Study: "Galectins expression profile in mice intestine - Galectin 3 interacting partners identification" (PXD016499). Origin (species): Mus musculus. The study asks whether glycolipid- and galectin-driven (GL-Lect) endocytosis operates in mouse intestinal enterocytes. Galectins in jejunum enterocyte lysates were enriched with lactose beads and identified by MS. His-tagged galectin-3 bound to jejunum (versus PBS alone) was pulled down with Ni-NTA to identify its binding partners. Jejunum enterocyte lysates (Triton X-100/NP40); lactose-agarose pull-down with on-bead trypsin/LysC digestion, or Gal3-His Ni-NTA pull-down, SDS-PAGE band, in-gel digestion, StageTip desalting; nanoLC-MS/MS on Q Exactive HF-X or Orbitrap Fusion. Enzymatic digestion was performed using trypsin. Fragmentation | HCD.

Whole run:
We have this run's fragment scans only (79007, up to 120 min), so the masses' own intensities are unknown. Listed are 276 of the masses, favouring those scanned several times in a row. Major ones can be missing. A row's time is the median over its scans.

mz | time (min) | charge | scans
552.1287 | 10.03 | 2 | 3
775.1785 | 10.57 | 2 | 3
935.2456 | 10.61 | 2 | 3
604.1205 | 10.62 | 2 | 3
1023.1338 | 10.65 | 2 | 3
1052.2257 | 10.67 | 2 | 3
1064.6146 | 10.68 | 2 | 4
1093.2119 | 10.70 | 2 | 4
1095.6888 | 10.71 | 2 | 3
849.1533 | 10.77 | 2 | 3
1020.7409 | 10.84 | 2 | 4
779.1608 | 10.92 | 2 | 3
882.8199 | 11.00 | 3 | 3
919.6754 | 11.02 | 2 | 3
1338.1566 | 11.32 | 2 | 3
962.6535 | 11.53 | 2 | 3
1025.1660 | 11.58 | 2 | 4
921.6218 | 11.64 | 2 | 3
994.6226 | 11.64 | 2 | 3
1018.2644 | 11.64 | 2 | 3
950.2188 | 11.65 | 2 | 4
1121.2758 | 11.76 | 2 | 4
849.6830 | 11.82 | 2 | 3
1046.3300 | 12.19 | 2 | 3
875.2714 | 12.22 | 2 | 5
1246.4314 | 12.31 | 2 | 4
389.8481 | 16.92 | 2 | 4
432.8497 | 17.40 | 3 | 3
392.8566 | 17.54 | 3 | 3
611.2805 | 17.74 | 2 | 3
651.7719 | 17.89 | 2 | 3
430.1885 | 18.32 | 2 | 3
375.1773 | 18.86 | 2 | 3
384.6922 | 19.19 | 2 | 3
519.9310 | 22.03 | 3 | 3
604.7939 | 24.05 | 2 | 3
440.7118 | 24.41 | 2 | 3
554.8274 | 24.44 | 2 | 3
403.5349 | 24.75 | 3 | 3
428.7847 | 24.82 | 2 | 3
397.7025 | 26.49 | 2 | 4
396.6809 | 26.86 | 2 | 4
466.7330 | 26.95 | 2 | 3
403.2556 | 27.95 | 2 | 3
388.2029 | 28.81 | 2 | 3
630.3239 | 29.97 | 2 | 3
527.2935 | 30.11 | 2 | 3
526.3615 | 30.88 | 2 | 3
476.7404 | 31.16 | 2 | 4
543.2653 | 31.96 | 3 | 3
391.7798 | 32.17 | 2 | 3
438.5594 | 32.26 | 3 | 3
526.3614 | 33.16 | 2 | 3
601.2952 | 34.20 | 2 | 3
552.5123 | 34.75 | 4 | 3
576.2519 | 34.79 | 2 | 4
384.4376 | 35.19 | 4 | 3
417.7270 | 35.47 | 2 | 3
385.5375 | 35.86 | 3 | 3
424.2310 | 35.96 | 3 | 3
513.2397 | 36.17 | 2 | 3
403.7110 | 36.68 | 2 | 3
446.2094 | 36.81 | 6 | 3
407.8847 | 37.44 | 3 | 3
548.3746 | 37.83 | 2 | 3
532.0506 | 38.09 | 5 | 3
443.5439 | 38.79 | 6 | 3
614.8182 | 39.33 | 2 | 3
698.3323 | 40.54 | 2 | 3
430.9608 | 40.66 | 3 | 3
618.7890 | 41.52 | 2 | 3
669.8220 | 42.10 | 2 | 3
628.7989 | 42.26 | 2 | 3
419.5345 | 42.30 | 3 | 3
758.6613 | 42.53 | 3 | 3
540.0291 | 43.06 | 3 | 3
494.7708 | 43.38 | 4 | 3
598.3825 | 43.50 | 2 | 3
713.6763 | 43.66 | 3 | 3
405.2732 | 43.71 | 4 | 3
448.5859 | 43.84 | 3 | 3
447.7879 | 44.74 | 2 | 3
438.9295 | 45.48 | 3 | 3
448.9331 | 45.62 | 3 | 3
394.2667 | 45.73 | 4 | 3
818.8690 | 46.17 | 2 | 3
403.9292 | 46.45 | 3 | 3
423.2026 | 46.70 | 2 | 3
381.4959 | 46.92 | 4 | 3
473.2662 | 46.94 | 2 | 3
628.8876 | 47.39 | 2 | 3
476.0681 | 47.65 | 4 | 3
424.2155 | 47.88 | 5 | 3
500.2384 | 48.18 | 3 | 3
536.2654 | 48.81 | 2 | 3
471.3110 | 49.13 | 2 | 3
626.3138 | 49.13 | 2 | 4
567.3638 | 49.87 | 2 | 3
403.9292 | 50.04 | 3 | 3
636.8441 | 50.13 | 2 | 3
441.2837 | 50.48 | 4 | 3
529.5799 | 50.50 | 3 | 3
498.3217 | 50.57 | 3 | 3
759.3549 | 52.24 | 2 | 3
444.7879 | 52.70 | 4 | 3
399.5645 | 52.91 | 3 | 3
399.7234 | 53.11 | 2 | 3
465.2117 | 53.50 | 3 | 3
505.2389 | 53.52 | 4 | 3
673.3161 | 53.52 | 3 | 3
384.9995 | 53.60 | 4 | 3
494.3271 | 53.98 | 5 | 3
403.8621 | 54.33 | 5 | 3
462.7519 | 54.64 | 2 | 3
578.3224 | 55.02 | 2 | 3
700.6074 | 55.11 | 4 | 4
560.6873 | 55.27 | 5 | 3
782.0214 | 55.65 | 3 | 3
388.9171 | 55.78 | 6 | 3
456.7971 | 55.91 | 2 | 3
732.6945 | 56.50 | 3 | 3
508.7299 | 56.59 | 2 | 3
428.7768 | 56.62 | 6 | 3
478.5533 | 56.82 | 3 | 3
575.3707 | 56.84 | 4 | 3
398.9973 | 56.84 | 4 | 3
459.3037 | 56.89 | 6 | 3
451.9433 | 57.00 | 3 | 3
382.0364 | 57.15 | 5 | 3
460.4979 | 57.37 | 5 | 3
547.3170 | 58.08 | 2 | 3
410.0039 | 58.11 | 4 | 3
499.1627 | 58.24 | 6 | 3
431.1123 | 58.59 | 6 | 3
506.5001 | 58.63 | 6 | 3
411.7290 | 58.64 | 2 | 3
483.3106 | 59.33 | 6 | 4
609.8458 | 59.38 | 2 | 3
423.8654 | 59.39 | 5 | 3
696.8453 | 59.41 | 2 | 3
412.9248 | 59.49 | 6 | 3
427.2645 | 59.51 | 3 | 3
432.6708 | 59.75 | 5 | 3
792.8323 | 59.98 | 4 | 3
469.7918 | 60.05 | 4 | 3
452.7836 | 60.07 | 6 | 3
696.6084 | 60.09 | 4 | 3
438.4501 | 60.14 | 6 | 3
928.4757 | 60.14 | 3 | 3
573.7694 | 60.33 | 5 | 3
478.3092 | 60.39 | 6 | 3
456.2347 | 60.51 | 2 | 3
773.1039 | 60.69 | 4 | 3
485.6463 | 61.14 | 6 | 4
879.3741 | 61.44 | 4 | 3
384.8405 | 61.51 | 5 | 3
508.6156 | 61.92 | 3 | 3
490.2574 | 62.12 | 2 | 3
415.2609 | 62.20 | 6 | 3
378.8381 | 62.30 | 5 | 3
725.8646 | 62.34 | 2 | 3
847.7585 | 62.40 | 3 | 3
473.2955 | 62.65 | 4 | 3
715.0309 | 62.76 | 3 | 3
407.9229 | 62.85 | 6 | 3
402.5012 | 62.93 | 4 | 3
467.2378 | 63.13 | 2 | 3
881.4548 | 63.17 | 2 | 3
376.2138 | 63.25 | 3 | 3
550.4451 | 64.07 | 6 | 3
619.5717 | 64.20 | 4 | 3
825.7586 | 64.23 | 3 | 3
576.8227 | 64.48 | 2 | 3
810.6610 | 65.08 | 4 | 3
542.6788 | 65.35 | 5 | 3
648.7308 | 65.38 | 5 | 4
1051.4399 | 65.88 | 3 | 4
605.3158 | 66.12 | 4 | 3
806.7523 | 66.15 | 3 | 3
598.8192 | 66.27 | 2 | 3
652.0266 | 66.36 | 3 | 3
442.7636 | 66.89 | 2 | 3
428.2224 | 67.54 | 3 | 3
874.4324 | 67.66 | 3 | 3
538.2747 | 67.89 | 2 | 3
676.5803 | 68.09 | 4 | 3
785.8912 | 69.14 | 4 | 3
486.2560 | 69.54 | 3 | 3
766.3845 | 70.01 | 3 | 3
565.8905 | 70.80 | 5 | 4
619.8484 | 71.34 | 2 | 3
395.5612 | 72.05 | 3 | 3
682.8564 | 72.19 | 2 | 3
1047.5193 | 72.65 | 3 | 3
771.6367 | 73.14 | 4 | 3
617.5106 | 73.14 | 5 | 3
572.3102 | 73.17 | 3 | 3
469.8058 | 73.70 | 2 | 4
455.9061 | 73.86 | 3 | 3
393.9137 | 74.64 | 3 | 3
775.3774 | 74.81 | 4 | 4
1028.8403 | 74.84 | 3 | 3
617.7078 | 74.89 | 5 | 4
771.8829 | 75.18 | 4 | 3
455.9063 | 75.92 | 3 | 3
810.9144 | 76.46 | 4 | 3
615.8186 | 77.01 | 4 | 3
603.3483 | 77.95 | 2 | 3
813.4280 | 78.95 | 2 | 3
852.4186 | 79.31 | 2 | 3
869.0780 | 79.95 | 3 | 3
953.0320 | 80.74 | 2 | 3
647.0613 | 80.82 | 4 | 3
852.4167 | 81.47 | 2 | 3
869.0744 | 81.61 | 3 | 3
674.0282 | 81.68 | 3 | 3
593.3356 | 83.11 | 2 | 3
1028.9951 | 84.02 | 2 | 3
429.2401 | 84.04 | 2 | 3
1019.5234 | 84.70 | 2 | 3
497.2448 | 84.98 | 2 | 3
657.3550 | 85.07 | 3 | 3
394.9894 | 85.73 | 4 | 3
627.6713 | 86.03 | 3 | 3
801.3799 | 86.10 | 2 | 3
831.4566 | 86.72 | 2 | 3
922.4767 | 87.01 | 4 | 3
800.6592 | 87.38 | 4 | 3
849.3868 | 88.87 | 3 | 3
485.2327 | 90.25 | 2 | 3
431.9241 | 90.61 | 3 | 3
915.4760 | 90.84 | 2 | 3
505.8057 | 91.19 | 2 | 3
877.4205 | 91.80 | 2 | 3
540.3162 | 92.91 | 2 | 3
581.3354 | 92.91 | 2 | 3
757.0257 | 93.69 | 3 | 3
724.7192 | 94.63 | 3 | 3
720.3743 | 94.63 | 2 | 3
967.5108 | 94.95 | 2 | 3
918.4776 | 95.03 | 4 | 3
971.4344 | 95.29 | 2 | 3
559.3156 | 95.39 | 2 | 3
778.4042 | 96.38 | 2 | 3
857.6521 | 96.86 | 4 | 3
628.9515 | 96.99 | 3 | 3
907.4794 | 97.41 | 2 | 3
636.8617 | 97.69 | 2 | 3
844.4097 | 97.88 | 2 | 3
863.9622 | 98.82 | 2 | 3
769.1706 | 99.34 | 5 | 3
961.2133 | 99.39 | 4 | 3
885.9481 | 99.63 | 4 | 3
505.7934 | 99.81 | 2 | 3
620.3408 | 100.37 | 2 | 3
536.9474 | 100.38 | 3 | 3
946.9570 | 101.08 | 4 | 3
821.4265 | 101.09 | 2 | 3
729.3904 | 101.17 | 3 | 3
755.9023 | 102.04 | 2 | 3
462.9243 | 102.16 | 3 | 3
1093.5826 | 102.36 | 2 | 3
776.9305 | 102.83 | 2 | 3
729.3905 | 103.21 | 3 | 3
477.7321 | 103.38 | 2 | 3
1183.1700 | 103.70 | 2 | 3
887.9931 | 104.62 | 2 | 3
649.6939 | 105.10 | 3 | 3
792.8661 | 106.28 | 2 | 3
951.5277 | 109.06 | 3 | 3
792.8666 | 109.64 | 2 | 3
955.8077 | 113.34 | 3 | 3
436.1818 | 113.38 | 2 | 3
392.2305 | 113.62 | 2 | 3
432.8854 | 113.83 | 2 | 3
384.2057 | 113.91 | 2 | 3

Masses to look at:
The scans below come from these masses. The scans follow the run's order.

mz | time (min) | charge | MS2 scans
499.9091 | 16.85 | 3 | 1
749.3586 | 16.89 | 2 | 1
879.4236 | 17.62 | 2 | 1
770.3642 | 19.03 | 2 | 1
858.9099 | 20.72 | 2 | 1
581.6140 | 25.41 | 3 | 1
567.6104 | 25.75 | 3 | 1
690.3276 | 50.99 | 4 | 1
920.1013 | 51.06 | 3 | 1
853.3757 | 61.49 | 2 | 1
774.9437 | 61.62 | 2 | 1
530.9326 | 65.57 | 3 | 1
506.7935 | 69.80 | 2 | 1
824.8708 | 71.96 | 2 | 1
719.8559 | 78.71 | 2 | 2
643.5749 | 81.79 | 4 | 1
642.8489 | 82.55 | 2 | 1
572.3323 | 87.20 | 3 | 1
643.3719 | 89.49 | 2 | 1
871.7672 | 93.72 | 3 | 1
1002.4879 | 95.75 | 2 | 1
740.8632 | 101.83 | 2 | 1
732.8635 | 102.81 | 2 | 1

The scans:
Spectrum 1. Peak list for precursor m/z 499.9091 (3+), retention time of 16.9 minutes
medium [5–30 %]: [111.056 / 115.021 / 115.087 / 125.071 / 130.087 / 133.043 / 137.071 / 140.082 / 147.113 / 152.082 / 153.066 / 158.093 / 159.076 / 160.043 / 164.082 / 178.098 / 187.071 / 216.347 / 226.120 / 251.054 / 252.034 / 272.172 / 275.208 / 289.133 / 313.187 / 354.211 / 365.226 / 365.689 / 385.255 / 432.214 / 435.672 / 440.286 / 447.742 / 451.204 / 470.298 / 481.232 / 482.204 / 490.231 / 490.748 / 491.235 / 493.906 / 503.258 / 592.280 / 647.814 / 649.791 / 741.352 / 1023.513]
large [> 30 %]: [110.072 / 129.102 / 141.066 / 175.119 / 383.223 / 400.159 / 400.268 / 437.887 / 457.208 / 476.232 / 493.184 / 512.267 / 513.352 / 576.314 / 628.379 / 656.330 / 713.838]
Peak identities: 110.072 Imm-H; 129.102 y1-18; 130.087 y1-17; 133.043 Imm-C(cam); 147.113 y1; 159.076 a2; 187.071 b2; 383.223 y6^2+; 400.268 y3; 435.672 b7^2+; 437.887 y10^3+; 447.742 y7^2+; 476.232 y11^3+; 493.184 b8^2+; 493.906 parent-18^3+; 503.258 y8-18^2+; 512.267 y8^2+; 513.352 y4; 576.314 y9^2+; 628.379 y5; 647.814 y10-17^2+; 656.330 y10^2+; 713.838 y11^2+; 1023.513 y8
Candidate: ADC(+57.02)KEEHDIPRK
Certainty: secure
Next best: none close

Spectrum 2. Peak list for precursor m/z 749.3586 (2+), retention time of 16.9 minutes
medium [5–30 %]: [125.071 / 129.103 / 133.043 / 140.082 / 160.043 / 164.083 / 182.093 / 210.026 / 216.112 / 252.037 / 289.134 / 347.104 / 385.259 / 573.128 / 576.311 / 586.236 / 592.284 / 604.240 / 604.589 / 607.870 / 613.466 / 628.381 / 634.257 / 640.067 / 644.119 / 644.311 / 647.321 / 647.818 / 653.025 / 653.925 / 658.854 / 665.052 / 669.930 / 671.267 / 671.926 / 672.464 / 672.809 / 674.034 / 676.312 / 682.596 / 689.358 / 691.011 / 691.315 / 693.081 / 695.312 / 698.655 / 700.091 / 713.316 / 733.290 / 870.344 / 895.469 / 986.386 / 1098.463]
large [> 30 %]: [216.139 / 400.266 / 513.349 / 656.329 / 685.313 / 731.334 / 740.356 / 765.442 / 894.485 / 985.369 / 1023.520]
Same neutral mass as scan 1, in a different charge state and at about the same time. Shared peaks include scan 1's y3, y4, y5, y8, y9^2+ and y10^2+.
Peak identities: 129.103 y1-18; 133.043 Imm-C(cam); 289.134 internal C(+57.02)K; 347.104 b3; 400.266 y3; 513.349 y4; 576.311 y9^2+; 586.236 b5-18; 604.240 b5; 628.381 y5; 647.321 y10-18^2+; 647.818 y10-17^2+; 656.329 y10^2+; 676.312 b11^2+; 733.290 b6; 740.356 parent-18^2+; 765.442 y6; 870.344 b7; 894.485 y7; 985.369 b8; 1023.520 y8; 1098.463 b9
Candidate: ADC(+57.02)KEEHDIPRK
Certainty: secure
Next best: none close

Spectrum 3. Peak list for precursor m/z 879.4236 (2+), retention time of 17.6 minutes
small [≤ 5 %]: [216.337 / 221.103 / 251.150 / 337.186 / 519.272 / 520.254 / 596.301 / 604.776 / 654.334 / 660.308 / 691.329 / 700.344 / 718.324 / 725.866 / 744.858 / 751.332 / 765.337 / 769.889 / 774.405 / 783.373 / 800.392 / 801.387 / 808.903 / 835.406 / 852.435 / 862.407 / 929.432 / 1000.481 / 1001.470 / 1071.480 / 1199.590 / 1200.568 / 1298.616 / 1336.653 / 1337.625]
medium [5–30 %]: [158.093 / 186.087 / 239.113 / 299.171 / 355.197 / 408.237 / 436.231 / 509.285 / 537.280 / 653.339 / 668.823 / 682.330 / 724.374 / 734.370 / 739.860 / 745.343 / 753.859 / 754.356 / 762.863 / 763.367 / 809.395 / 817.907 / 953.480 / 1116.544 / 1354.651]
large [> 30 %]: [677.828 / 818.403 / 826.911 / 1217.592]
Peak identities: 158.093 a2; 186.087 b2; 299.171 b3; 408.237 a4; 436.231 b4; 509.285 a5; 519.272 b5-18; 520.254 b5-17; 537.280 b5; 682.330 b6-18; 700.344 b6; 783.373 b7-18; 801.387 b7; 1000.481 b9
Candidate: NAIHTYTQAGSHM(+57.02)AAK
Certainty: uncertain
Next best: NAIHTYTQAGSH(+57.02)MAAK (outside chance)
The site of the modification is ambiguous.

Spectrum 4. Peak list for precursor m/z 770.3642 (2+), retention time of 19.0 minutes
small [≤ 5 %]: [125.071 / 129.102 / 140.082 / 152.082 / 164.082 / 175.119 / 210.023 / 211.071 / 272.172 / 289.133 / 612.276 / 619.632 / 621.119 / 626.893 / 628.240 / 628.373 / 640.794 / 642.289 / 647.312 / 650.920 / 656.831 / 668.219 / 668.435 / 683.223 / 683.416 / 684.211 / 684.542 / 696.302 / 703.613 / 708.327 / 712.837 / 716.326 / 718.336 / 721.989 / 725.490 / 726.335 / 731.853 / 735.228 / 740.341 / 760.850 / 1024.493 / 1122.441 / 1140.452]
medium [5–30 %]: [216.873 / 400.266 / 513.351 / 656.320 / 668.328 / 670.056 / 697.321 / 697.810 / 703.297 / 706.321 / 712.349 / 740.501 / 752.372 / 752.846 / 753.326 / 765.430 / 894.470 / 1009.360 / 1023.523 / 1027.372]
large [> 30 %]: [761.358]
Compared with scan 1, the neutral mass is about 42.01 Da heavier. Recurring here: scan 1's y3, y4, y5, y8 and y10^2+.
Peak identities: 129.102 y1-18; 211.071 b2-18; 289.133 internal C(+57.02)K; 400.266 y3; 513.351 y4; 628.240 b5-18; 628.373 y5; 647.312 y10-18^2+; 656.320 y10^2+; 697.321 b11^2+; 761.358 parent-18^2+; 765.430 y6; 894.470 y7; 1009.360 b8-18; 1023.523 y8; 1027.372 b8; 1122.441 b9-18; 1140.452 b9
Candidate: (+42.01)-ADC(+57.02)KEEHDIPRK
Certainty: probable
Next best: none close

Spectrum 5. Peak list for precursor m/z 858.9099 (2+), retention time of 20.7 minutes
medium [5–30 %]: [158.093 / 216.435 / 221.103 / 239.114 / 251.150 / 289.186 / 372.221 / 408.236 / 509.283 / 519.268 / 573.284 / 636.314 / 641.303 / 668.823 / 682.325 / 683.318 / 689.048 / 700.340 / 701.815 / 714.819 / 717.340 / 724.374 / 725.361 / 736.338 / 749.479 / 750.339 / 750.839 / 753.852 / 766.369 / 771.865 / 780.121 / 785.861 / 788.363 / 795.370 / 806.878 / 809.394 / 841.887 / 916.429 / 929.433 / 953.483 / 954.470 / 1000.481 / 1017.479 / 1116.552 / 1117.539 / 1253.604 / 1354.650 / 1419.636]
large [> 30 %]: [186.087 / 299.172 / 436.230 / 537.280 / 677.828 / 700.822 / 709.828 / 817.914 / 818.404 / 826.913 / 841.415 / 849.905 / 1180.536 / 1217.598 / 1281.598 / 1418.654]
Peak identities: 158.093 a2; 186.087 b2; 221.103 internal HT-18; 239.114 internal HT; 251.150 internal IH; 289.186 y3; 299.172 b3; 408.236 a4; 436.230 b4; 509.283 a5; 519.268 b5-18; 537.280 b5; 573.284 y5; 641.303 b12^2+; 677.828 y13-64^2+; 682.325 b6-18; 683.318 b6-17; 700.340 b6; 700.822 y13-18^2+; 709.828 y13^2+; 714.819 b13^2+; 717.340 y7; 724.374 y8-64; 750.339 b14^2+; 750.839 b14^2+ M+1; 766.369 y14^2+; 785.861 b15^2+; 788.363 y8; 826.913 parent-64^2+; 849.905 parent-18^2+; 916.429 y9; 953.483 y10-64; 1000.481 b9; 1017.479 y10; 1180.536 y11; 1217.598 y12-64; 1253.604 a12; 1281.598 b12; 1354.650 y13-64; 1418.654 y13
Candidate: NAIHTYTQAGSHM(+15.99)AAK
Certainty: secure
Next best: none close

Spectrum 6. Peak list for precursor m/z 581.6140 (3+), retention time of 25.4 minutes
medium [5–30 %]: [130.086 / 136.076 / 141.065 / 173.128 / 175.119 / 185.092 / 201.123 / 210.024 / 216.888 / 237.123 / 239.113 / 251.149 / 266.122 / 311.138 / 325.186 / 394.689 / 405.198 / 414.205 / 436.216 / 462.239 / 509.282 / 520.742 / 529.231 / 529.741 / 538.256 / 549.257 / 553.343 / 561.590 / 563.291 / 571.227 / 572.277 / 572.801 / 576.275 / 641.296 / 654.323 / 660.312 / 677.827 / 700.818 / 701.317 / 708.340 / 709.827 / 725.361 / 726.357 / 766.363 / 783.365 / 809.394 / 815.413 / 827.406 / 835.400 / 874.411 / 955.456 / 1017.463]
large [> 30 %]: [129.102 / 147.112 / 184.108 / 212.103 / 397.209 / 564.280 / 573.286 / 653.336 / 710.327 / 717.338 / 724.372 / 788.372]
Against scan 5, this peptide measures about 26.01 Da heavier. Shared peaks include that scan's y5, y7, y8, y10, y13^2+ and y14^2+. Moved by the same mass: scan 5's b2 to 212.103, b3 to 325.186, b4 to 462.239, b5 to 563.291, b6 to 726.357.
Peak identities: 129.102 y1-18; 130.086 y1-17; 136.076 Imm-Y; 141.065 b1; 147.112 y1; 184.108 a2; 201.123 y2-17; 212.103 b2; 239.113 internal HT; 251.149 internal IH; 325.186 b3; 394.689 y8^2+; 405.198 b7-18^2+; 414.205 b7^2+; 436.216 y4; 462.239 b4; 509.282 y5-64; 563.291 b5; 573.286 y5; 641.296 y12^2+; 653.336 y7-64; 660.312 y6; 677.827 y13-64^2+; 700.818 y13-18^2+; 701.317 y13-17^2+; 708.340 b6-18; 709.827 y13^2+; 710.327 y13^2+ M+1; 717.338 y7; 724.372 y8-64; 726.357 b6; 766.363 y14^2+; 788.372 y8; 809.394 b7-18; 827.406 b7; 955.456 b8; 1017.463 y10
Candidate: (+26.02)-NAIHTYTQAGSHM(+15.99)AAK
Certainty: probable
Next best: none close

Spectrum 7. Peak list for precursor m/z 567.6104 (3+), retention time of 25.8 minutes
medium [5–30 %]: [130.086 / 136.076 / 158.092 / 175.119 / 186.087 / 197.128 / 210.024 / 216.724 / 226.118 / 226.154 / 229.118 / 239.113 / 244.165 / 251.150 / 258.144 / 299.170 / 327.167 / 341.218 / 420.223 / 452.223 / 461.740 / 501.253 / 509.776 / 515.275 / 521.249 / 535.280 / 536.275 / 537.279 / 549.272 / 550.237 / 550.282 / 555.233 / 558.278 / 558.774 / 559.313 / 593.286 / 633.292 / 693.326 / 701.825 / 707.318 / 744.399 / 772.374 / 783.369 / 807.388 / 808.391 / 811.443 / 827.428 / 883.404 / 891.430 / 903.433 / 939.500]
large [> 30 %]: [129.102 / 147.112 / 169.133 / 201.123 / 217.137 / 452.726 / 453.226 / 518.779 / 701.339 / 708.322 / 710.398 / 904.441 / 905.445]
Relative to scan 5, the neutral mass is about 16.00 Da lighter. The peaks in common include scan 5's b2, b3 and b5. Moved by the same mass, divided by the ion's charge: that scan's y7 to 701.339, y8 to 772.374, y13^2+ to 701.825.
Peak identities: 129.102 y1-18; 130.086 y1-17; 136.076 Imm-Y; 147.112 y1; 158.092 a2; 186.087 b2; 201.123 y2-17; 299.170 b3; 420.223 y4; 501.253 y10^2+; 537.279 b5; 633.292 y12^2+; 693.326 y13-17^2+; 701.339 y7; 701.825 y13^2+; 772.374 y8; 783.369 b7-18; 883.404 y9-17
Candidate: NAIHTYTQAGSHMAAK
Certainty: secure
Next best: none close

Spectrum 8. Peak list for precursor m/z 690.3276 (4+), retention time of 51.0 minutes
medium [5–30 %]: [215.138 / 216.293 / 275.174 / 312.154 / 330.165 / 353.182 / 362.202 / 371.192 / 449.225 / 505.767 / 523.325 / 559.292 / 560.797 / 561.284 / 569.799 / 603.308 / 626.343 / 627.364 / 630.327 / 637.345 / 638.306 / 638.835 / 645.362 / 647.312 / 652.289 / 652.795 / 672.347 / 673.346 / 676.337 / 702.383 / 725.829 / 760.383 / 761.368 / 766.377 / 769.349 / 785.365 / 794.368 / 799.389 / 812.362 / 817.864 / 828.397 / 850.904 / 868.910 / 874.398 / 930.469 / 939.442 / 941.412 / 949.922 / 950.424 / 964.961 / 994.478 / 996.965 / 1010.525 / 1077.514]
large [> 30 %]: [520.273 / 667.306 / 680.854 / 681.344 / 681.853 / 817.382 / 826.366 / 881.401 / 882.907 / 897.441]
Peak identities: 275.174 y2; 362.202 y3; 520.273 y5; 603.308 y6-64; 652.289 b11^2+; 652.795 b11^2+ M+1; 667.306 y6; 725.829 b12^2+; 766.377 y7; 769.349 b13^2+; 817.864 b14-17^2+; 826.366 b14^2+; 874.398 b15-17^2+; 881.401 y8; 882.907 b15^2+; 939.442 b16^2+; 994.478 y9; 996.965 b17^2+
Candidate: ATM(+15.99)TQTEHHHLFSNILDVM(+15.99)SASQK
Certainty: probable
Next best: none close

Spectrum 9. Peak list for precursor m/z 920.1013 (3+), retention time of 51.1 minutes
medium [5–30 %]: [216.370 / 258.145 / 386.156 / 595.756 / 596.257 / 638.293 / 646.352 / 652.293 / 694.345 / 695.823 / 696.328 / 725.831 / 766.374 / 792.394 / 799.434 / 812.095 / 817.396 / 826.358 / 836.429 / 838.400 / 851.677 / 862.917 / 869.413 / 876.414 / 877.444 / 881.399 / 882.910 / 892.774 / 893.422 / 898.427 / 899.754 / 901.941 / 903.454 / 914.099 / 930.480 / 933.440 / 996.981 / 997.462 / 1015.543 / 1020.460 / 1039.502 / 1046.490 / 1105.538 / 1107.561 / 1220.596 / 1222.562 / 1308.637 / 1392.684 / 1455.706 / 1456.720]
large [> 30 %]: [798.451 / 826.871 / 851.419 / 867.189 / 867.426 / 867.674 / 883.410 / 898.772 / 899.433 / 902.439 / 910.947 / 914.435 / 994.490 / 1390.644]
Same neutral mass as scan 8, in a different charge state and at about the same time. The peaks in common include scan 8's b11^2+, b12^2+, b14^2+, b15^2+, b17^2+, y7, y8 and y9.
Peak identities: 258.145 y2-17; 595.756 b10^2+; 596.257 b10^2+ M+1; 652.293 b11^2+; 725.831 b12^2+; 766.374 y7; 826.358 b14^2+; 881.399 y8; 882.910 b15^2+; 883.410 b15^2+ M+1; 898.772 parent-64^3+; 914.099 parent-18^3+; 914.435 parent-17^3+; 930.480 y9-64; 994.490 y9; 996.981 b17^2+; 1046.490 b18^2+; 1105.538 y19^2+; 1107.561 y10; 1308.637 y12; 1455.706 y13; 1456.720 y13 M+1
Candidate: ATM(+15.99)TQTEHHHLFSNILDVM(+15.99)SASQK
Certainty: probable
Next best: none close

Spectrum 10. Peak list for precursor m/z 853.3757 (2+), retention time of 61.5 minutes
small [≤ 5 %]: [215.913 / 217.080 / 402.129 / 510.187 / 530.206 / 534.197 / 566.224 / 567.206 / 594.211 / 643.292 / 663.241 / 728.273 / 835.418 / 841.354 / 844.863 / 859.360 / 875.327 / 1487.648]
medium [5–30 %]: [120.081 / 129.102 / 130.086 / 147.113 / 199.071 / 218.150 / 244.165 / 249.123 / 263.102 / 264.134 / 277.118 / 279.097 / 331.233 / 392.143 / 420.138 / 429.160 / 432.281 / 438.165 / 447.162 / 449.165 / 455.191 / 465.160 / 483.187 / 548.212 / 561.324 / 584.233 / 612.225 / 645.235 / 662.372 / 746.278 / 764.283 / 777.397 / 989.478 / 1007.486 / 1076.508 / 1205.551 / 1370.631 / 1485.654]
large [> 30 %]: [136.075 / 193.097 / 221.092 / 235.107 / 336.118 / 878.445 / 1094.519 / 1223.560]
Peak identities: 120.081 Imm-F; 129.102 y1-18; 130.086 y1-17; 136.075 Imm-Y; 147.113 y1; 193.097 a2; 199.071 internal ES-18; 217.080 internal ES; 218.150 y2; 221.092 b2; 235.107 internal DF-28; 249.123 internal FE-28; 263.102 internal DF; 277.118 internal FE; 279.097 internal YD; 331.233 y3; 336.118 b3; 392.143 internal DFE; 432.281 y4; 455.191 a4; 483.187 b4; 561.324 y5; 584.233 a5; 612.225 b5; 662.372 y6; 777.397 y7; 844.863 parent-17^2+; 878.445 y8; 989.478 y9-18; 1007.486 y9; 1076.508 y10-18; 1094.519 y10; 1205.551 y11-18; 1223.560 y11; 1370.631 y12; 1485.654 y13
Candidate: GYDFESETDTETIAK
Certainty: secure
Next best: none close

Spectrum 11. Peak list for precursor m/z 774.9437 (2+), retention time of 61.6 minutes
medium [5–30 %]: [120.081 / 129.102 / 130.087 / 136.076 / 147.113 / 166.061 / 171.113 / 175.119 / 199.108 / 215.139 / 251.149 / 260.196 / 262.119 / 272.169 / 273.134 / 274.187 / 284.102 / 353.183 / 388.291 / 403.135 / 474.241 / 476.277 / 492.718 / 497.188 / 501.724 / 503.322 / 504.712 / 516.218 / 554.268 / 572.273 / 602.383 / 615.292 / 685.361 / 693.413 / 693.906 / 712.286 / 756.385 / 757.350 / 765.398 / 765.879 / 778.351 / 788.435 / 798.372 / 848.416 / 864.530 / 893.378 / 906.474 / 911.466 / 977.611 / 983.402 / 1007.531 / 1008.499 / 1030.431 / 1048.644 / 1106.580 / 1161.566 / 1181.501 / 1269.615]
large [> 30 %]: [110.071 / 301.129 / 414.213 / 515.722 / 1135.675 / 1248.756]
Peak identities: 110.071 Imm-H; 129.102 y1-18; 130.087 y1-17; 136.076 Imm-Y; 147.113 y1; 251.149 internal HI; 273.134 a2; 301.129 b2; 388.291 y3; 414.213 b3; 503.322 y4; 554.268 b5-18; 572.273 b5; 602.383 y5; 685.361 b6; 693.413 y12^2+; 848.416 b7; 864.530 y7; 977.611 y8; 1048.644 y9; 1135.675 y10; 1248.756 y11
Candidate: YHISALYVVDLKK
Certainty: secure
Next best: none close

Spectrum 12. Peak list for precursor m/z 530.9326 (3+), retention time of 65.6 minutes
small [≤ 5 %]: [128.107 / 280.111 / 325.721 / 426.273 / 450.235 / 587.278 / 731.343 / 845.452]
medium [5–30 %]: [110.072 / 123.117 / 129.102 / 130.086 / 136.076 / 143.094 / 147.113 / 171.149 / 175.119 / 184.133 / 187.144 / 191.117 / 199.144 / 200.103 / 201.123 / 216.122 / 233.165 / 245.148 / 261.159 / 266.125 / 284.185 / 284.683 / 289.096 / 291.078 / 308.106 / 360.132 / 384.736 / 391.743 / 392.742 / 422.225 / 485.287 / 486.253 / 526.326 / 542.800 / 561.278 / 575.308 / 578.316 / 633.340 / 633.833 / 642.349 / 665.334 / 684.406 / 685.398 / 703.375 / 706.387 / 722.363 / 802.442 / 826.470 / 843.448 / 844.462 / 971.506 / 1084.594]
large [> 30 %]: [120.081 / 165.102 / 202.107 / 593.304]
Peak identities: 110.072 Imm-H; 120.081 Imm-F; 175.119 y1; 200.103 internal QA; 266.125 internal GAH; 280.111 a2; 289.096 internal C(+57.02)Q; 308.106 b2; 360.132 internal C(+57.02)QA; 422.225 y7^2+; 486.253 y9^2+; 542.800 y10^2+; 578.316 y11^2+; 593.304 y5; 633.340 y12-18^2+; 633.833 y12-17^2+; 642.349 y12^2+; 706.387 y6; 722.363 y13^2+; 843.448 y7; 971.506 y9; 1084.594 y10
Candidate: FC(+57.02)QALGAHLPSFSR
Certainty: secure
Next best: none close

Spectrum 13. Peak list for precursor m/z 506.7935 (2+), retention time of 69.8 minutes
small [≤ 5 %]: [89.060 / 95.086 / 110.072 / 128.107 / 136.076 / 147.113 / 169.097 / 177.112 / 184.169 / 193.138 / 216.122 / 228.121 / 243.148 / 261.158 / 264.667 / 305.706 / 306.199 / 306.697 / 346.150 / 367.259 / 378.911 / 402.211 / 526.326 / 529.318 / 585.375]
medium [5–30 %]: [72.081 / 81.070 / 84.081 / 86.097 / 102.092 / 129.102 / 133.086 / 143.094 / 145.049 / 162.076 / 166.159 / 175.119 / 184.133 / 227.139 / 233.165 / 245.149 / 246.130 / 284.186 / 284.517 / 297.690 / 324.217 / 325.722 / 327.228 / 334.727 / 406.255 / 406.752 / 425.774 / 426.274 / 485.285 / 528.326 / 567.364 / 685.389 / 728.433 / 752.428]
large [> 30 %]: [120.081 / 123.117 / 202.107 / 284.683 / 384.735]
Peak identities: 86.097 Imm-L/I; 120.081 Imm-F; 136.076 Imm-Y; 175.119 y1; 233.165 a2; 243.148 b2-18; 261.158 b2; 752.428 y6
Candidate: FISTIYLR
Certainty: favoured
Next best: none close

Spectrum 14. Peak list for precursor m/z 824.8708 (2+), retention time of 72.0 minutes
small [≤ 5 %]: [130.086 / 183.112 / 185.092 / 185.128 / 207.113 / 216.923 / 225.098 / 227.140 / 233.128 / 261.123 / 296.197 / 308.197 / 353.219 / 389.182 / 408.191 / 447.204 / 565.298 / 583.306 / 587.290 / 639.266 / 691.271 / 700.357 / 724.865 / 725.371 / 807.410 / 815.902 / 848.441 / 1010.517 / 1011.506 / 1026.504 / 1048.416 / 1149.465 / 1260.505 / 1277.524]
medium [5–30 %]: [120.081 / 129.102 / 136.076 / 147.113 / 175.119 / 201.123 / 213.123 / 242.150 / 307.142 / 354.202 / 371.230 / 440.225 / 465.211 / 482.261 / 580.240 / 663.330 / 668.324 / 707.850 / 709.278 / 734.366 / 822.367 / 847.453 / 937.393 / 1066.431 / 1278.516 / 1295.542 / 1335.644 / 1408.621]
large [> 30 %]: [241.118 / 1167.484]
Peak identities: 129.102 y1-18; 130.086 y1-17; 147.113 y1; 213.123 a2; 241.118 b2; 242.150 internal IQ; 307.142 y2; 354.202 b3; 408.191 y3; 447.204 y4-18; 465.211 y4; 482.261 b4; 565.298 b5-18; 580.240 y5; 583.306 b5; 639.266 y11-18^2+; 691.271 y6-18; 709.278 y6; 822.367 y7; 937.393 y8; 1048.416 y9-18; 1066.431 y9; 1149.465 y10-18; 1167.484 y10; 1277.524 y11-18; 1278.516 y11-17; 1295.542 y11; 1408.621 y12
Candidate: (+26.02)-VDIQTEDLEDGTC(+57.02)K
Certainty: probable
Next best: none close

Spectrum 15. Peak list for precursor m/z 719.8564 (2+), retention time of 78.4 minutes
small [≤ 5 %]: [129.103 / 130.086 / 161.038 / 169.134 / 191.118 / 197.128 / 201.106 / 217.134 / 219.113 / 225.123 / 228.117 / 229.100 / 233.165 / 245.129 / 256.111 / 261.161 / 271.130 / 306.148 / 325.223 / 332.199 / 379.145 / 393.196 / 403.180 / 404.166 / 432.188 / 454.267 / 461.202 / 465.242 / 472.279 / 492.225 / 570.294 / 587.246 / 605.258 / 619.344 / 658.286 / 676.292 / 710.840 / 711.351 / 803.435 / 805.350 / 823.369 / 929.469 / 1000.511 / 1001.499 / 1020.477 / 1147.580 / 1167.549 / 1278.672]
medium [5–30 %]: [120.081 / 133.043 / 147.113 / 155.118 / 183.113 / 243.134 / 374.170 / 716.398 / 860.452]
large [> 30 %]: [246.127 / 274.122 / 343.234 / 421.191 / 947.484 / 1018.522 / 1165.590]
Peak identities: 120.081 Imm-F; 129.103 y1-18; 130.086 y1-17; 133.043 a1; 147.113 y1; 169.134 internal PV-28; 191.118 internal FA-28; 197.128 internal PV; 217.134 internal PF-28; 219.113 internal FA; 233.165 internal LF-28; 245.129 internal PF; 246.127 a2; 256.111 b2-18; 261.161 internal LF; 274.122 b2; 325.223 y3-18; 332.199 internal LFA; 343.234 y3; 374.170 internal PFE; 393.196 a3; 403.180 b3-18; 421.191 b3; 454.267 y4-18; 461.202 internal SPFE; 465.242 y9-18^2+; 472.279 y4; 492.225 b4; 570.294 internal PFEPV; 619.344 y5; 716.398 y6; 803.435 y7; 860.452 y8; 929.469 y9-18; 947.484 y9; 1000.511 y10-18; 1001.499 y10-17; 1018.522 y10; 1147.580 y11-18; 1165.590 y11; 1278.672 y12
Candidate: C(+57.02)LFASGSPFEPVK
Certainty: secure
Next best: none close

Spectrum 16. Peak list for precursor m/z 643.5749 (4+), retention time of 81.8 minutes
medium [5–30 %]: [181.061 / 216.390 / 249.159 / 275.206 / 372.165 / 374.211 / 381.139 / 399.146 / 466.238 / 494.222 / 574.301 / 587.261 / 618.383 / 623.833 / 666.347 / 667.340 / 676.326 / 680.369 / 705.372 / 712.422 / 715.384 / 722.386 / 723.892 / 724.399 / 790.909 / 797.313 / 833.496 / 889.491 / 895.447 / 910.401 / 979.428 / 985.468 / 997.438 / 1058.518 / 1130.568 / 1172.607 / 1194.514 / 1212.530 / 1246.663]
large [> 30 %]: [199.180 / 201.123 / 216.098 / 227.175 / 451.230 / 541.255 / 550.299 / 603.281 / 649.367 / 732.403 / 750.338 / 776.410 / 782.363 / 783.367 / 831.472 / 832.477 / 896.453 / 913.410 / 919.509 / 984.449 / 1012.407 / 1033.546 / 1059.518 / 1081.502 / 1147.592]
Peak identities: 216.098 b2; 275.206 y2; 372.165 internal YAH; 574.301 y10^2+; 587.261 b5; 618.383 y5; 623.833 y11^2+; 680.369 y12^2+; 715.384 y13-17^2+; 723.892 y13^2+; 724.399 y13^2+ M+1; 832.477 y7; 919.509 y8; 1012.407 b8; 1033.546 y9; 1130.568 y10-17; 1147.592 y10; 1194.514 b10-18; 1212.530 b10; 1246.663 y11
Candidate: SQYAHYFDLSLVNNSVDETLKK
Certainty: secure
Next best: none close

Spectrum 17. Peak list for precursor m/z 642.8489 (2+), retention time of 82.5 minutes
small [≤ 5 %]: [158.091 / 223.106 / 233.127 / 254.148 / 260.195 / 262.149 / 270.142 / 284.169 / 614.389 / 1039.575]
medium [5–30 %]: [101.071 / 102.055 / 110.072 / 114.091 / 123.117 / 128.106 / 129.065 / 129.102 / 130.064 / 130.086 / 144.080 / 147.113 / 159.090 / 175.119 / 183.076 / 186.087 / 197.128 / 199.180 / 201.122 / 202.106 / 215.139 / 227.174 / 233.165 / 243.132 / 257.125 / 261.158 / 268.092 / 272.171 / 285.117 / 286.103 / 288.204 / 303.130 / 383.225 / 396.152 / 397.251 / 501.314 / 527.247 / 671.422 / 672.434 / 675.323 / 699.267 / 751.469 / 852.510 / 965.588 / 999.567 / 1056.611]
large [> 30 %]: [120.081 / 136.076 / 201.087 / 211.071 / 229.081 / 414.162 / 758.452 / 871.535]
Peak identities: 101.071 Imm-Q; 129.065 internal AG; 158.091 y1-17; 175.119 y1; 186.087 internal GQ; 201.087 a2; 201.122 internal IS; 211.071 b2-18; 229.081 b2; 257.125 internal AGQ; 268.092 b3-18; 286.103 b3; 288.204 y2; 396.152 b4-18; 414.162 b4; 501.314 y4; 527.247 b5; 671.422 y6; 758.452 y7; 871.535 y8; 1056.611 y10
Candidate: (+42.01)-DAGQISGLNVLR
Certainty: uncertain
Next best: none close

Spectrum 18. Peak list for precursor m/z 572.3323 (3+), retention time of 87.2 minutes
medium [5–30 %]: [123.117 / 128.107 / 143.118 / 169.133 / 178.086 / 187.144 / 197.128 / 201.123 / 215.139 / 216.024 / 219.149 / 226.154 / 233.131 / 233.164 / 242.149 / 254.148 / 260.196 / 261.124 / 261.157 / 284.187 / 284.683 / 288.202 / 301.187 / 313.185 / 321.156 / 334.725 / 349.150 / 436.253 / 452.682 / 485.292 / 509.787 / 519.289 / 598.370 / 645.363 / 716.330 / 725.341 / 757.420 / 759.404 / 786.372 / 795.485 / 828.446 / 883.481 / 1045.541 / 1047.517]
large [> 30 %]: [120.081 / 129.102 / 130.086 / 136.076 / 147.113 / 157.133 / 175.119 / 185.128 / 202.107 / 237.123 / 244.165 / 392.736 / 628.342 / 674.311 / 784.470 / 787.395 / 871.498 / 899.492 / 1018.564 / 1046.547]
Peak identities: 120.081 Imm-F; 157.133 a2; 185.128 b2; 244.165 y5^2+; 313.185 b3; 392.736 y8^2+; 436.253 y9^2+; 509.787 y10^2+; 598.370 y6-18; 645.363 y13^2+; 757.420 y15-17^2+; 784.470 y8; 871.498 y9; 1018.564 y10
Candidate: ALQLGTLFSPAEALKVG
Certainty: favoured
Next best: none close

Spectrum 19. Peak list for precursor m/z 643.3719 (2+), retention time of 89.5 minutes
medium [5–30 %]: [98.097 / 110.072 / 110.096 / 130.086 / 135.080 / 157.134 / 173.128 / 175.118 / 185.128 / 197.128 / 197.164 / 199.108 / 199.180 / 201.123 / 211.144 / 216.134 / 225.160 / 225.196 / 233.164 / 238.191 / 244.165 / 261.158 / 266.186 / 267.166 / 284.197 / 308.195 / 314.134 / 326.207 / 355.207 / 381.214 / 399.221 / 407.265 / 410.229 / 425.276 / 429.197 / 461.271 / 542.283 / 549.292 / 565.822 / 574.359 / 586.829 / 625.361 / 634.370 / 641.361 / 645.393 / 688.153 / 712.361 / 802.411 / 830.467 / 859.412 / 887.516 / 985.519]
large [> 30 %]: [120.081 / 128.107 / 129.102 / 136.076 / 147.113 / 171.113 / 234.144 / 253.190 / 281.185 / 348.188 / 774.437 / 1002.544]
Peak identities: 128.107 a1; 129.102 y1-18; 130.086 y1-17; 147.113 y1; 216.134 y2-18; 234.144 y2; 266.186 b2-18; 267.166 b2-17; 284.197 b2; 348.188 y3; 381.214 b3-18; 399.221 b3; 429.197 internal DLEA; 461.271 y4; 565.822 y10^2+; 574.359 y5; 634.370 parent-18^2+; 645.393 y6; 774.437 y7; 887.516 y8; 985.519 y9-17; 1002.544 y9
Candidate: (+42.01)-LKDLEALLNSK
Certainty: probable
Next best: none close

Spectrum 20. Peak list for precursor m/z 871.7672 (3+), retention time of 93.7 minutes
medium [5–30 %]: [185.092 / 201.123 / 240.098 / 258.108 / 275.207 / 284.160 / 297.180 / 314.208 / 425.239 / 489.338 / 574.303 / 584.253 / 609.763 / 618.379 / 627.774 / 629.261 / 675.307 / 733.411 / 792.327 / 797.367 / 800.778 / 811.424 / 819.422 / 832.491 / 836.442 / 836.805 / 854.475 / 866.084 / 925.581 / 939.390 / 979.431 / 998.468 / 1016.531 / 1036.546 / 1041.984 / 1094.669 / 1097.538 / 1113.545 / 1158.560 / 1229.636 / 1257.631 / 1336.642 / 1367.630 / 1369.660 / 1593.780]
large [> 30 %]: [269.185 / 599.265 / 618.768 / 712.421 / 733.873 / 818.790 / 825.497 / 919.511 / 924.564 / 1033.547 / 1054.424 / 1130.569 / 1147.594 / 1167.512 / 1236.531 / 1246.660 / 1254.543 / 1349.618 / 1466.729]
Peak identities: 201.123 internal LS; 240.098 b2-18; 258.108 b2; 275.207 y2; 314.208 internal LSL; 489.338 y4; 574.303 y10^2+; 584.253 b9^2+; 618.379 y5; 618.768 b10-18^2+; 627.774 b10^2+; 629.261 b5; 675.307 b11-18^2+; 733.411 y6; 792.327 b6; 832.491 y7; 866.084 parent-17^3+; 919.511 y8; 939.390 b7; 998.468 b17^2+; 1016.531 y9-17; 1033.547 y9; 1054.424 b8; 1130.569 y10-17; 1147.594 y10; 1167.512 b9; 1229.636 y11-17; 1236.531 b10-18; 1246.660 y11; 1254.543 b10; 1349.618 b11-18; 1367.630 b11
Candidate: (+42.01)-SQYAHYFDLSLVNNSVDETLKK
Certainty: uncertain
Next best: none close

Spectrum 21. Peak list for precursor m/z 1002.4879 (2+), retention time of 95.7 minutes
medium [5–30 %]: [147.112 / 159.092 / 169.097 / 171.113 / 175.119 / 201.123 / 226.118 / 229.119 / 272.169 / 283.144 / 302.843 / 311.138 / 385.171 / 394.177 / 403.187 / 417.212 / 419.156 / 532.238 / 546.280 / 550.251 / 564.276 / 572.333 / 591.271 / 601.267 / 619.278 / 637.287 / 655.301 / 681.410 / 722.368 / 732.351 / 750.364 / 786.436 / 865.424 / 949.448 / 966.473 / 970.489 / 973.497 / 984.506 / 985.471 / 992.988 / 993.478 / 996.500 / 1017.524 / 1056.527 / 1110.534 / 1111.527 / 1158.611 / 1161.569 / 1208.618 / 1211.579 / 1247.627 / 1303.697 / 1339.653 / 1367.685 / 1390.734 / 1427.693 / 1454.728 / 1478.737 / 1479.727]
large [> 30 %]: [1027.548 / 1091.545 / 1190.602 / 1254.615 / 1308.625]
Peak identities: 175.119 y1; 201.123 b2; 385.171 b4-18; 403.187 b4; 532.238 b5-18; 546.280 y8^2+; 550.251 b5; 572.333 y4; 619.278 b6-18; 637.287 b6; 732.351 b7-18; 750.364 b7; 970.489 parent-64^2+; 993.478 parent-18^2+; 1027.548 y8-64; 1091.545 y8; 1254.615 y9; 1303.697 y10-64; 1367.685 y10; 1390.734 y11-64; 1454.728 y11
Candidate: LSDSFSLYPQFM(+15.99)FHLR
Certainty: secure
Next best: none close

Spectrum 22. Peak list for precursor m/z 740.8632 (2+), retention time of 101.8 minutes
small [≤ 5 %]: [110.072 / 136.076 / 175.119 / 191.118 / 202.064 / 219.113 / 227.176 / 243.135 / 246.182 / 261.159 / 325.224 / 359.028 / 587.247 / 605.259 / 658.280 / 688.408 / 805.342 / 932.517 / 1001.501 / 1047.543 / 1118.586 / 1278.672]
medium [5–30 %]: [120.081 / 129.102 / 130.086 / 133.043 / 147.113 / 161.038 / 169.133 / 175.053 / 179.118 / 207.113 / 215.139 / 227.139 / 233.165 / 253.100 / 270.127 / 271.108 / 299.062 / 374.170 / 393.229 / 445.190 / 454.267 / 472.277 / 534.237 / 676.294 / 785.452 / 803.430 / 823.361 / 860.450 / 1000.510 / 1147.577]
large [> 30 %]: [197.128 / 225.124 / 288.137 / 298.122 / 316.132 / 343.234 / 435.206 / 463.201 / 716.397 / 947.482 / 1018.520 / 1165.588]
Relative to scan 15, this peptide measures about 42.01 Da heavier. The peaks in common include scan 15's y4, y6, y7, y8, y9, y10, y11 and y12. Moved by the same mass: scan 15's b2 to 316.132, b3 to 463.201, b4 to 534.237.
Peak identities: 120.081 Imm-F; 129.102 y1-18; 130.086 y1-17; 133.043 Imm-C(cam); 147.113 y1; 169.133 internal PV-28; 175.053 a1; 191.118 internal FA-28; 197.128 internal PV; 219.113 internal FA; 233.165 internal LF-28; 246.182 y2; 261.159 internal LF; 288.137 a2; 298.122 b2-18; 316.132 b2; 325.224 y3-18; 343.234 y3; 374.170 internal PFE; 435.206 a3; 445.190 b3-18; 454.267 y4-18; 463.201 b3; 472.277 y4; 534.237 b4; 716.397 y6; 803.430 y7; 860.450 y8; 947.482 y9; 1000.510 y10-18; 1001.501 y10-17; 1018.520 y10; 1147.577 y11-18; 1165.588 y11; 1278.672 y12
Candidate: (+42.01)-C(+57.02)LFASGSPFEPVK
Certainty: favoured
Next best: none close

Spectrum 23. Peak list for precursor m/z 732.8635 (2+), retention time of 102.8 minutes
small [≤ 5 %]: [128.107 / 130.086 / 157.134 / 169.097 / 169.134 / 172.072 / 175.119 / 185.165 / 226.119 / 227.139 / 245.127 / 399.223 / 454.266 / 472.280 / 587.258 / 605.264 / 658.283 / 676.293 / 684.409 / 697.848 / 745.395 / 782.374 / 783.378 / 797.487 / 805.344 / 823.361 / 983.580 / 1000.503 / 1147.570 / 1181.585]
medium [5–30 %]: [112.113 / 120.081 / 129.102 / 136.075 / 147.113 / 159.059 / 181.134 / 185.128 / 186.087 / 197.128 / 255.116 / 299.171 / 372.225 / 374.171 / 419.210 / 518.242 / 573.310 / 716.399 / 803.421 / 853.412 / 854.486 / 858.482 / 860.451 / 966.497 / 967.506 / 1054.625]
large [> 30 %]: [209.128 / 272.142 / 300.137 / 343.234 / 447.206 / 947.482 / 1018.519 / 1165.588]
Compared with scan 15, the neutral mass is about 26.01 Da heavier. Recurring here: that scan's y3, y4, y6, y7, y8, y9, y10 and y11. Shifted by that mass: that scan's b2 to 300.137, b3 to 447.206, b4 to 518.242.
Peak identities: 120.081 Imm-F; 129.102 y1-18; 130.086 y1-17; 147.113 y1; 159.059 a1; 169.134 internal PV-28; 197.128 internal PV; 245.127 internal PF; 272.142 a2; 300.137 b2; 343.234 y3; 374.171 internal PFE; 419.210 a3; 447.206 b3; 454.266 y4-18; 472.280 y4; 518.242 b4; 716.399 y6; 803.421 y7; 860.451 y8; 947.482 y9; 1000.503 y10-18; 1018.519 y10; 1147.570 y11-18; 1165.588 y11
Candidate: (+26.02)-C(+57.02)LFASGSPFEPVK
Certainty: probable
Next best: none close

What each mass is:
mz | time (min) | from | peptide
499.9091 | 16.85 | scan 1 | ADC(+57.02)KEEHDIPRK
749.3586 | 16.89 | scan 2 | ADC(+57.02)KEEHDIPRK
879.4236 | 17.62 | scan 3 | NAIHTYTQAGSHM(+57.02)AAK (uncertain)
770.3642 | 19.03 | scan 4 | (+42.01)-ADC(+57.02)KEEHDIPRK
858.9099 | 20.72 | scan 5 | NAIHTYTQAGSHM(+15.99)AAK
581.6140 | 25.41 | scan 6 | (+26.02)-NAIHTYTQAGSHM(+15.99)AAK
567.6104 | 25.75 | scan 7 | NAIHTYTQAGSHMAAK
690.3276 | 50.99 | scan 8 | ATM(+15.99)TQTEHHHLFSNILDVM(+15.99)SASQK
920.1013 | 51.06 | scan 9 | ATM(+15.99)TQTEHHHLFSNILDVM(+15.99)SASQK
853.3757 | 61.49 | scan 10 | GYDFESETDTETIAK
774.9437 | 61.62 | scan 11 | YHISALYVVDLKK
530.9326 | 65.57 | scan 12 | FC(+57.02)QALGAHLPSFSR
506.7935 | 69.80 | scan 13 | FISTIYLR (uncertain)
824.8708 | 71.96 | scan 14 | (+26.02)-VDIQTEDLEDGTC(+57.02)K
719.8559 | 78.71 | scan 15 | C(+57.02)LFASGSPFEPVK
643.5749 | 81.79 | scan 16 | SQYAHYFDLSLVNNSVDETLKK
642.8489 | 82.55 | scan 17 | (+42.01)-DAGQISGLNVLR (uncertain)
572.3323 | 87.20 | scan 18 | ALQLGTLFSPAEALKVG (uncertain)
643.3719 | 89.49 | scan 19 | (+42.01)-LKDLEALLNSK
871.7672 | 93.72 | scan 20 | (+42.01)-SQYAHYFDLSLVNNSVDETLKK (only a guess)
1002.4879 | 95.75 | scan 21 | LSDSFSLYPQFM(+15.99)FHLR
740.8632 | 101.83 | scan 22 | (+42.01)-C(+57.02)LFASGSPFEPVK (uncertain)
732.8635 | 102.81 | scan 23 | (+26.02)-C(+57.02)LFASGSPFEPVK